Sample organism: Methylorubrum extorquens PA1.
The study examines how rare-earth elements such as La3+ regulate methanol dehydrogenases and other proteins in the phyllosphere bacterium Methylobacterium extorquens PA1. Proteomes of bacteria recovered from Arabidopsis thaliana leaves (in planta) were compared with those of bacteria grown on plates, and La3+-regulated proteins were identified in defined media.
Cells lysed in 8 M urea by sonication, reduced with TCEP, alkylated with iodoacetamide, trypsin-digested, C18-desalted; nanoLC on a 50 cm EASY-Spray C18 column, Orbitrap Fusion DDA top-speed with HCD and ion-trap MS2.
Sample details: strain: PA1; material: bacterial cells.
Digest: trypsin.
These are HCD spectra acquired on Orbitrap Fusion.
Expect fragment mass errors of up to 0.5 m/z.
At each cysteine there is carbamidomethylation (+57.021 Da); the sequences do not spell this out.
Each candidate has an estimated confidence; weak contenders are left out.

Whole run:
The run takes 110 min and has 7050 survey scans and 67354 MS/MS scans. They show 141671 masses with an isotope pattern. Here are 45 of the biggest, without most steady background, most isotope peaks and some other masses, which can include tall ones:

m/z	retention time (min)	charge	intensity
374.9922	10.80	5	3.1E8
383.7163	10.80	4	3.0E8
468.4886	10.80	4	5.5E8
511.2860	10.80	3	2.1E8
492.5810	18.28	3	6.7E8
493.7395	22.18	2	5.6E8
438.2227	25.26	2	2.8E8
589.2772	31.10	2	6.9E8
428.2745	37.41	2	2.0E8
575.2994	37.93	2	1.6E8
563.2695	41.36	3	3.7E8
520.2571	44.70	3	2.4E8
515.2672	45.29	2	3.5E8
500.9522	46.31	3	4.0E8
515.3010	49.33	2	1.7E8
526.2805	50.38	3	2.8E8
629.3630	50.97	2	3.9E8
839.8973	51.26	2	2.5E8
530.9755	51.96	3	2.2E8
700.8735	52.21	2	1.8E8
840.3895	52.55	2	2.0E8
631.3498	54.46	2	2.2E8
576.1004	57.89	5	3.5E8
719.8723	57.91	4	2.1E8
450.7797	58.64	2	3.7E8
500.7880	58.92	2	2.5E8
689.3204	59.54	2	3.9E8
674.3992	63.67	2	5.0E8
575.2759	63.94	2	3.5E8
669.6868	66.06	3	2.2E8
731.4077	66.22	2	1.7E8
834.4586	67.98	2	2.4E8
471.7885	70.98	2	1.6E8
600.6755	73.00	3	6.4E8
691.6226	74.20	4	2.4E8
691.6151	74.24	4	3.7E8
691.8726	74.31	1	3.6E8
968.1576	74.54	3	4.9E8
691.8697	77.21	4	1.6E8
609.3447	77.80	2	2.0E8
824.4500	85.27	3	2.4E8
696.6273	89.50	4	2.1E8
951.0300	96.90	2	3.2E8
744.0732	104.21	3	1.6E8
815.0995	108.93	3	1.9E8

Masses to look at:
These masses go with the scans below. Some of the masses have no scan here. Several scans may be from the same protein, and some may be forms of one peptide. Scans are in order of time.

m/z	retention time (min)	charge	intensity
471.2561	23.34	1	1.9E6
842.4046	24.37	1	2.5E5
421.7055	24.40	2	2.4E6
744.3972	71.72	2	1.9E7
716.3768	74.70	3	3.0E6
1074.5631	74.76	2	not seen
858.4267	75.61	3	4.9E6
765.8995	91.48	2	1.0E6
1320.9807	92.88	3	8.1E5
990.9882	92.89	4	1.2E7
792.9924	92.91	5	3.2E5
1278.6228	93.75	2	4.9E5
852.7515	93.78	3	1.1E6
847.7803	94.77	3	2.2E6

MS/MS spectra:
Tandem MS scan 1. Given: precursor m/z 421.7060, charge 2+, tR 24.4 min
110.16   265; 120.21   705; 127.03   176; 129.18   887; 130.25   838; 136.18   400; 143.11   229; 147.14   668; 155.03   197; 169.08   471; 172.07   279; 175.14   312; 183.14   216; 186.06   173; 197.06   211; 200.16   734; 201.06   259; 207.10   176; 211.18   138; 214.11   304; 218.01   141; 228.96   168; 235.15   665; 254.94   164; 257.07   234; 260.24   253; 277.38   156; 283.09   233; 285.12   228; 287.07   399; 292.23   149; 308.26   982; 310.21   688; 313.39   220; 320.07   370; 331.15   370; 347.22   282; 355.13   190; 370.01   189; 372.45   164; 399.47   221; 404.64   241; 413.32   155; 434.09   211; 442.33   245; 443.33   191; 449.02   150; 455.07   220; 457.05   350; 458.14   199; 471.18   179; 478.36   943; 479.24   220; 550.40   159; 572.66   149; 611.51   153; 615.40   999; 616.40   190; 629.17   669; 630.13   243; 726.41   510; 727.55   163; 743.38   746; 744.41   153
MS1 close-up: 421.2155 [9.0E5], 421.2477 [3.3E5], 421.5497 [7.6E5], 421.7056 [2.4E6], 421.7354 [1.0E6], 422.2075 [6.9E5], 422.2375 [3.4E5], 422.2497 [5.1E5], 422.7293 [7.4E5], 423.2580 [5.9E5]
Fragment matches: 147.14 y1 +K, 310.21 y2 +Y, 629.17 y5 +GDF, 743.38 y6 +N, 214.11 b2 +VN, 129.18 y1-H2O, 197.06 b2-NH3, 186.06 a2, 120.21 F immonium, 136.18 Y immonium, 630.13 y5 iso1, 744.41 y6 iso1
Suggested sequence: VNGDFYK 99%
Source protein: Methenyltetrahydromethanopterin cyclohydrolase (mch, A0A1P8QVI0, Methylorubrum extorquens)

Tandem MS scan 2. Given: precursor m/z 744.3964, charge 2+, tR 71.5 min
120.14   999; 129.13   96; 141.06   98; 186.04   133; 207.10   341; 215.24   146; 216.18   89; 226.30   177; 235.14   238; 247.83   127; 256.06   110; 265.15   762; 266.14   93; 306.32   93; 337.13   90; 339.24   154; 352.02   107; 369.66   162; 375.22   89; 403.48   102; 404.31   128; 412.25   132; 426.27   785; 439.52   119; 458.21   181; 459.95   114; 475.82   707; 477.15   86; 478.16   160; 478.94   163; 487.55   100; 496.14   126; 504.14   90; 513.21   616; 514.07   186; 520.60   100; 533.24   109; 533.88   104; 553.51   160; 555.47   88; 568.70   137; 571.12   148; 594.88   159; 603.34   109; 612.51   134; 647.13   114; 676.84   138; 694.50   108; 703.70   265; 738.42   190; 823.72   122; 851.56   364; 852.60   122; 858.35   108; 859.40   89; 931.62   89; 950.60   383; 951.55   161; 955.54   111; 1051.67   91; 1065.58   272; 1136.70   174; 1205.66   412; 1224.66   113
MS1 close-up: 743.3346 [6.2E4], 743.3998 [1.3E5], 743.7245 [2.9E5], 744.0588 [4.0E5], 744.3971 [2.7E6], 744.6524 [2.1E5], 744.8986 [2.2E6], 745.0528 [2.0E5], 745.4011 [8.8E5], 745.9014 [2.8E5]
Fragment matches: 265.15 y2 +FV, 513.21 b5, 738.42 b7 +PQ, 851.56 b8 +L, 426.27 b8++, 950.60 b9 +V, 475.82 b9++, 1065.58 b10 +D, 1136.70 b11 +A, 612.51 b12++ +S, 1205.66 b12-H2O, 120.14 F immonium, 514.07 b5 iso1, 852.60 b8 iso1, 951.55 b9 iso1
Suggested sequence: GGRLEPQLVDASFV 99%
Source protein: Methenyltetrahydromethanopterin cyclohydrolase (mch, A0A1P8QVI0, Methylorubrum extorquens)

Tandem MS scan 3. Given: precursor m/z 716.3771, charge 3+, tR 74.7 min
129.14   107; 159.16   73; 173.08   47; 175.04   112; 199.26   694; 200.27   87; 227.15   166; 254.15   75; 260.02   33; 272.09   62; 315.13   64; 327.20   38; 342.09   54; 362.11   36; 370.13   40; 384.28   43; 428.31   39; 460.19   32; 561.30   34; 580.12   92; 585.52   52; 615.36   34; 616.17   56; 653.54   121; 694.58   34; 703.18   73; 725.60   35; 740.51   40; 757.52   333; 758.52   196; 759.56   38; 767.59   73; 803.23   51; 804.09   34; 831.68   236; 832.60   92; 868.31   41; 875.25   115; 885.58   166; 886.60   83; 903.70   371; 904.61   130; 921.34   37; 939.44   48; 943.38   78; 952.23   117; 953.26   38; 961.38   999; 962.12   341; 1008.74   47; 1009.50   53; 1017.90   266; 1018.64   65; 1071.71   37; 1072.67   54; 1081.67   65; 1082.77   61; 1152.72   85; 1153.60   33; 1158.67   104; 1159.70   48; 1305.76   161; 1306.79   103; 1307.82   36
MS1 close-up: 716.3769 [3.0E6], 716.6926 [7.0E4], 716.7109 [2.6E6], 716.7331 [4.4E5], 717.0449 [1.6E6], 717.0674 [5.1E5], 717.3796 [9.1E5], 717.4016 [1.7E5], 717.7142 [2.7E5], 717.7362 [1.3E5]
Fragment matches: 175.04 y1 +R, 460.19 y4 +AVD, 561.30 y5 +T, 757.52 y7 +PV, 885.58 y8 +K, 1071.71 y9 +W, 1158.67 y10 +S, 580.12 y10++, 1305.76 y11 +F, 653.54 y11++, 703.18 y12++ +V, 767.59 y13++ +E, 803.23 y14++ +A, 831.68 y15++ +G, 875.25 y16++ +S, 903.70 y17++ +G, 961.38 y18++ +D, 1017.90 y19++ +L, 227.15 b2 +IL, 740.51 y7-NH3, 952.23 y18-H2O++, 199.26 a2, 159.16 W immonium, 758.52 y7 iso1, 886.60 y8 iso1, 1159.70 y10 iso1, 1306.79 y11 iso1
Suggested sequence: ILDGSGAEVFSWKPVTAVDR 99%
Source protein: Uncharacterized protein (TK0001_5928, A0A2N9AYT4, Methylorubrum extorquens)

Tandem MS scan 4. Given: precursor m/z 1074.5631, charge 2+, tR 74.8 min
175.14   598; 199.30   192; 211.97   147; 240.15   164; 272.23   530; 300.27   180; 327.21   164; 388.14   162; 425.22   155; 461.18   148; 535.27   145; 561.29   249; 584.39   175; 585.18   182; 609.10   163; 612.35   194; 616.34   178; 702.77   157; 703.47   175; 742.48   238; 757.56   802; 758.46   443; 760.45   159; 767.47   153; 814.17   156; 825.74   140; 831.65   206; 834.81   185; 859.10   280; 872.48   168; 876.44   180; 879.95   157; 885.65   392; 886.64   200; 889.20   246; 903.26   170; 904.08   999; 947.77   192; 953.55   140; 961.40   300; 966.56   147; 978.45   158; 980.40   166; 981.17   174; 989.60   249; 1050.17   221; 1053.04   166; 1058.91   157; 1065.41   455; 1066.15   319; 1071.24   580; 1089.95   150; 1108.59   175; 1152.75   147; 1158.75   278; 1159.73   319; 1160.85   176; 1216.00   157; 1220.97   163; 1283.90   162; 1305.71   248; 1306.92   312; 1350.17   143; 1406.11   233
Fragment matches: 175.14 y1 +R, 561.29 y5, 757.56 y7 +PV, 885.65 y8 +K, 1158.75 y10 +SW, 1305.71 y11 +F, 767.47 y13++ +EV, 831.65 y15++ +GA, 989.60 b10, 272.23 y2-H2O, 199.30 a2, 1065.41 p-H2O++, 758.46 y7 iso1, 886.64 y8 iso1
Suggested sequence: ILDGSGAEVFSWKPVTAVDR via the M+1 peak 99%
Source protein: Uncharacterized protein (TK0001_5928, A0A2N9AYT4, Methylorubrum extorquens)

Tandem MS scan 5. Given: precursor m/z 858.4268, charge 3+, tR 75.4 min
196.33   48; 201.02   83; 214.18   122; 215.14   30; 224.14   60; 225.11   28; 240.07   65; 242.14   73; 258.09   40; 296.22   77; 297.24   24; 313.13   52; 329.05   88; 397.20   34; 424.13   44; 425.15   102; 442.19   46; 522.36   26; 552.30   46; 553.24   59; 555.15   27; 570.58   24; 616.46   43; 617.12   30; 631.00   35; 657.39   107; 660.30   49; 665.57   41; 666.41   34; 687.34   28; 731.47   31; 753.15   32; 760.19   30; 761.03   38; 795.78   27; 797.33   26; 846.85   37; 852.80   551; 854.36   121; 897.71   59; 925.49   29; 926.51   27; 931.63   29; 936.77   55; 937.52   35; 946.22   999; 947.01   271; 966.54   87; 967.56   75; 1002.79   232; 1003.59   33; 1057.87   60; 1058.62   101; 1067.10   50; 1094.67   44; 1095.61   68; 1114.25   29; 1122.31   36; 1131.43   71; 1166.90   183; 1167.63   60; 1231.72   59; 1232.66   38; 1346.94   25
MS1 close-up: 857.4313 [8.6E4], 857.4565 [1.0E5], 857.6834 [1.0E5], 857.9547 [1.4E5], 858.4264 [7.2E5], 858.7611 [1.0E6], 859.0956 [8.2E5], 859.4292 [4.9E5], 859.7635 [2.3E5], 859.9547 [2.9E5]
Fragment matches: 522.36 y4, 966.54 y8, 1094.67 y10 +GA, 1231.72 y11 +H, 753.15 y14++ +SAD, 854.36 y16++ +TT, 897.71 y17++ +S, 946.22 y18++ +P, 1002.79 y19++ +I, 1166.90 y22++ +AEQ, 242.14 b2 +QL, 313.13 b3 +A, 442.19 b4 +E, 224.14 b2-H2O, 296.22 b3-NH3, 425.15 b4-NH3, 552.30 b5-H2O, 553.24 b5-NH3, 214.18 a2, 1232.66 y11 iso1
Suggested sequence: QLAEQIPSTTSADHGAPFAEIFSR 99%
Source protein: Methenyltetrahydromethanopterin cyclohydrolase (mch, A0A1P8QVI0, Methylorubrum extorquens)

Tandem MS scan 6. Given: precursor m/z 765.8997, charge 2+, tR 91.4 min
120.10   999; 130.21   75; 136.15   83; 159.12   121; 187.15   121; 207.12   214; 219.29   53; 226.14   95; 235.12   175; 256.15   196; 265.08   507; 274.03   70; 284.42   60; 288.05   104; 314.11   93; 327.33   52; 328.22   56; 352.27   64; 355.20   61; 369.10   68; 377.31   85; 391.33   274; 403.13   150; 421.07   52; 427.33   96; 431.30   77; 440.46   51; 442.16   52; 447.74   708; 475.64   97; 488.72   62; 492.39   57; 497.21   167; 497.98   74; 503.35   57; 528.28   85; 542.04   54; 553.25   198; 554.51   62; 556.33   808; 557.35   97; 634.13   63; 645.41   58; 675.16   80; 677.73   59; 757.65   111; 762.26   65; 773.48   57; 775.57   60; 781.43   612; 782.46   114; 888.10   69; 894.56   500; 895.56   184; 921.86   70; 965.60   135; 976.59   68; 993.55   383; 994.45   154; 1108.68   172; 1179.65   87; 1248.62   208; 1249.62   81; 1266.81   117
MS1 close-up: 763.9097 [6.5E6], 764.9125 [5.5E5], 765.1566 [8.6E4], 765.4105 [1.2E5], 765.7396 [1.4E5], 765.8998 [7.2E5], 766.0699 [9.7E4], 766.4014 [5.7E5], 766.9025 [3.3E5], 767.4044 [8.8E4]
Compared with scan 2, the neutral mass is about 43.01 Da heavier. The peaks in common include scan 2's y2. Moved by the same mass, divided by the ion's charge: that scan's b5 to 556.33, b7 to 781.43, b8 to 894.56, b8++ to 447.74, b9 to 993.55.
Fragment matches: 265.08 y2 +FV, 352.27 y3 +S, 314.11 b3 +(+43.01)-GGR, 427.33 b4 +L, 556.33 b5 +E, 781.43 b7 +PQ, 391.33 b7++, 894.56 b8 +L, 447.74 b8++, 993.55 b9 +V, 1108.68 b10 +D, 1179.65 b11 +A, 1266.81 b12 +S, 976.59 b9-NH3, 1248.62 b12-H2O, 130.21 a2, 528.28 a5, 965.60 a9, 120.10 F immonium, 557.35 b5 iso1, 782.46 b7 iso1, 895.56 b8 iso1, 994.45 b9 iso1
Suggested sequence: (+43.01)-GGRLEPQLVDASFV 75% / something unlisted 25%
Source protein: Methenyltetrahydromethanopterin cyclohydrolase (mch, A0A1P8QVI0, Methylorubrum extorquens), if the peptide is right

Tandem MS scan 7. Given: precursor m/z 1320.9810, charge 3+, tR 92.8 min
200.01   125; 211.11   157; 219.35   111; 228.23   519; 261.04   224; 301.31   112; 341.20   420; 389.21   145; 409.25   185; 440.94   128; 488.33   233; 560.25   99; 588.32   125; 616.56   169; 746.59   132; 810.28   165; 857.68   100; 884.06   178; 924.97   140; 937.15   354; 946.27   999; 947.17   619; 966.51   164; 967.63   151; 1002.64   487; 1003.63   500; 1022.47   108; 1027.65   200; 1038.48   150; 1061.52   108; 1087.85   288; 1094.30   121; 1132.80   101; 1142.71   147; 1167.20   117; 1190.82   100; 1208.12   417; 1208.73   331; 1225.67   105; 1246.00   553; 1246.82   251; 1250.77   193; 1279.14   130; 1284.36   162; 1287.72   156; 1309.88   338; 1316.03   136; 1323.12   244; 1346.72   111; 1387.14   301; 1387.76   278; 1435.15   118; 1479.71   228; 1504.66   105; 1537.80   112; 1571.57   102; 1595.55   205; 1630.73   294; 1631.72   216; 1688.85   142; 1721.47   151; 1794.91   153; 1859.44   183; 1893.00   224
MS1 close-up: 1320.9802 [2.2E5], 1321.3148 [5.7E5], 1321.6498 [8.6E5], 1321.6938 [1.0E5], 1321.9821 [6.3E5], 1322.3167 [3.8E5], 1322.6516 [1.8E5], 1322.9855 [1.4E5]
Against scan 5, the neutral mass is about 1387.66 Da heavier. Shared peaks include scan 5's y8, y18++ and y19++.
Fragment matches: 409.25 y3 +FSR, 966.51 y8, 616.56 y11++ +HGA, 1346.72 y12 +D, 1504.66 y14 +SA, 946.27 y18++, 1002.64 y19++ +I, 1387.14 y26++, 924.97 y26+++, 1479.71 y28++ +AD, 1630.73 y31++ +ADD, 228.23 b2 +VQ, 341.20 b3 +L, 488.33 b4 +F, 1003.63 b9, 1688.85 y16-H2O, 937.15 y18-H2O++, 211.11 b2-NH3
Suggested sequence: VQLFVDADDADAKQLAEQIPSTTSADHGAPFAEIFSR 90%
Source protein: Methenyltetrahydromethanopterin cyclohydrolase (mch, A0A1P8QVI0, Methylorubrum extorquens)

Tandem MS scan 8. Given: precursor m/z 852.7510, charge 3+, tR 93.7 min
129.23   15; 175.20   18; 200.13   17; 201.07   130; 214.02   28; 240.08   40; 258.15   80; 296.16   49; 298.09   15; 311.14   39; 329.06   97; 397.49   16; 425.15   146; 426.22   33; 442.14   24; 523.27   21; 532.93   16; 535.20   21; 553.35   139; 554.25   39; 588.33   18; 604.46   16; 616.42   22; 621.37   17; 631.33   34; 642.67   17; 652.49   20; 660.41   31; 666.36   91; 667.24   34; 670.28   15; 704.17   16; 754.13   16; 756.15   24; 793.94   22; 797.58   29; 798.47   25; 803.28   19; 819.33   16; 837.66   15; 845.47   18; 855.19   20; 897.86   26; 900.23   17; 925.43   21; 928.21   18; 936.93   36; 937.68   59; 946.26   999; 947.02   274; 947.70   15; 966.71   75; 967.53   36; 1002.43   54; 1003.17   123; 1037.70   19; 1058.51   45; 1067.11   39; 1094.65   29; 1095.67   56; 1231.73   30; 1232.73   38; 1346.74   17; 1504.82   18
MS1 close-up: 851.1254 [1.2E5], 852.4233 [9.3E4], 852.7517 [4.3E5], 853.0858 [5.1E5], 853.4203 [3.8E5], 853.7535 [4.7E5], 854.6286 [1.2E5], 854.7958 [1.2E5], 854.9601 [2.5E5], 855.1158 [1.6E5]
Relative to scan 5, this peptide measures about 17.03 Da lighter. Shared peaks include scan 5's y8, y10, y11, y18++ and y19++. Moved by the same mass: that scan's b3 to 296.16, b4 to 425.15.
Fragment matches: 966.71 y8, 1094.65 y10 +GA, 1231.73 y11 +H, 616.42 y11++, 1346.74 y12 +D, 1504.82 y14 +SA, 946.26 y18++, 1002.43 y19++ +I, 296.16 b3 +(-17.03)-QLA, 425.15 b4 +E, 553.35 b5 +Q, 666.36 b6 +I, 936.93 y18-H2O++, 535.20 b5-H2O, 426.22 b4 iso1, 554.25 b5 iso1, 667.24 b6 iso1, 967.53 y8 iso1
Suggested sequence: (-17.03)-QLAEQIPSTTSADHGAPFAEIFSR 99%
Source protein: Methenyltetrahydromethanopterin cyclohydrolase (mch, A0A1P8QVI0, Methylorubrum extorquens)

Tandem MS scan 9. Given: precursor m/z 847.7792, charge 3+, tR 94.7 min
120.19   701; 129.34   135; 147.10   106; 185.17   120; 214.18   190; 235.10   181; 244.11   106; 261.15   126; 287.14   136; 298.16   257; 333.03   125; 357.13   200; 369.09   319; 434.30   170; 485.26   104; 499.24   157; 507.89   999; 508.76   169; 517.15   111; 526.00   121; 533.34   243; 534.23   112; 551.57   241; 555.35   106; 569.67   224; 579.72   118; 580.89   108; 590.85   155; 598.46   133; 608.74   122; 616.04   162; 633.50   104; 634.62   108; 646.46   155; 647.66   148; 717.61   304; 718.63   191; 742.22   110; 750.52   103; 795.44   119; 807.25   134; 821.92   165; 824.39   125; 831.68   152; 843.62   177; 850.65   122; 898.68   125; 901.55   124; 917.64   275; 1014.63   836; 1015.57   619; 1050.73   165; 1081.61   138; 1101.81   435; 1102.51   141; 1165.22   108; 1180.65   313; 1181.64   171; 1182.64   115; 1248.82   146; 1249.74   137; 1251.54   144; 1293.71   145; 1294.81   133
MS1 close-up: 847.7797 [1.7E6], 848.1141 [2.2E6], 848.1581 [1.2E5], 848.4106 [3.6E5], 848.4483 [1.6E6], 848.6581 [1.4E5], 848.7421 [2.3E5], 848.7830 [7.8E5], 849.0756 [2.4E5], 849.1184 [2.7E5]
Fragment matches: 147.10 y1 +K, 434.30 y4 +TSV, 646.46 y6 +IV, 717.61 y7 +A, 917.64 y9 +AE, 1014.63 y10 +P, 507.89 y10++, 1101.81 y11 +S, 551.57 y11++, 1248.82 y12 +F, 214.18 b2 +VN, 824.39 b7, 555.35 b10++ +IDG, 1180.65 b11 +A, 590.85 b11++, 1293.71 b12 +L, 1081.61 a10, 533.34 b5 or y5, 120.19 F immonium, 1015.57 y10 iso1, 1181.64 b11 iso1, 1249.74 y12 iso1, 1294.81 b12 iso1
Suggested sequence: VNGDFYKIDGALFSPAEAIVTSVK 99%
Source protein: Methenyltetrahydromethanopterin cyclohydrolase (mch, A0A1P8QVI0, Methylorubrum extorquens)

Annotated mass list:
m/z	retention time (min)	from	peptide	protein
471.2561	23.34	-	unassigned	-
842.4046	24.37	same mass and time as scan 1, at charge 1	VNGDFYK	mch
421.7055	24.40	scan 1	VNGDFYK	mch
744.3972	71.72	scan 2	GGRLEPQLVDASFV	mch
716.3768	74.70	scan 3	ILDGSGAEVFSWKPVTAVDR	Uncharacterized protein (A0A2N9AYT4)
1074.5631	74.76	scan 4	ILDGSGAEVFSWKPVTAVDR via the M+1 peak	Uncharacterized protein (A0A2N9AYT4)
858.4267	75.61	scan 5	QLAEQIPSTTSADHGAPFAEIFSR	mch
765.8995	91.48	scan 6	(+43.01)-GGRLEPQLVDASFV (uncertain)	mch, if the peptide is right
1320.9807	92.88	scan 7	VQLFVDADDADAKQLAEQIPSTTSADHGAPFAEIFSR	mch
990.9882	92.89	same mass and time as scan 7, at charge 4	VQLFVDADDADAKQLAEQIPSTTSADHGAPFAEIFSR	mch
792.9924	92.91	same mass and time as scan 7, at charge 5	VQLFVDADDADAKQLAEQIPSTTSADHGAPFAEIFSR	mch
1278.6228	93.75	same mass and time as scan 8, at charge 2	(-17.03)-QLAEQIPSTTSADHGAPFAEIFSR	mch
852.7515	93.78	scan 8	(-17.03)-QLAEQIPSTTSADHGAPFAEIFSR	mch
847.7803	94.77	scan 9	VNGDFYKIDGALFSPAEAIVTSVK	mch

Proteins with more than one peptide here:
- Scans 1, 2, 5, 7, 8 and 9: 5 peptides of Methenyltetrahydromethanopterin cyclohydrolase (mch, A0A1P8QVI0, Methylorubrum extorquens). These scans cover residues 243-303 and 310-323 of its 323 residues. Scan 6 may belong here too.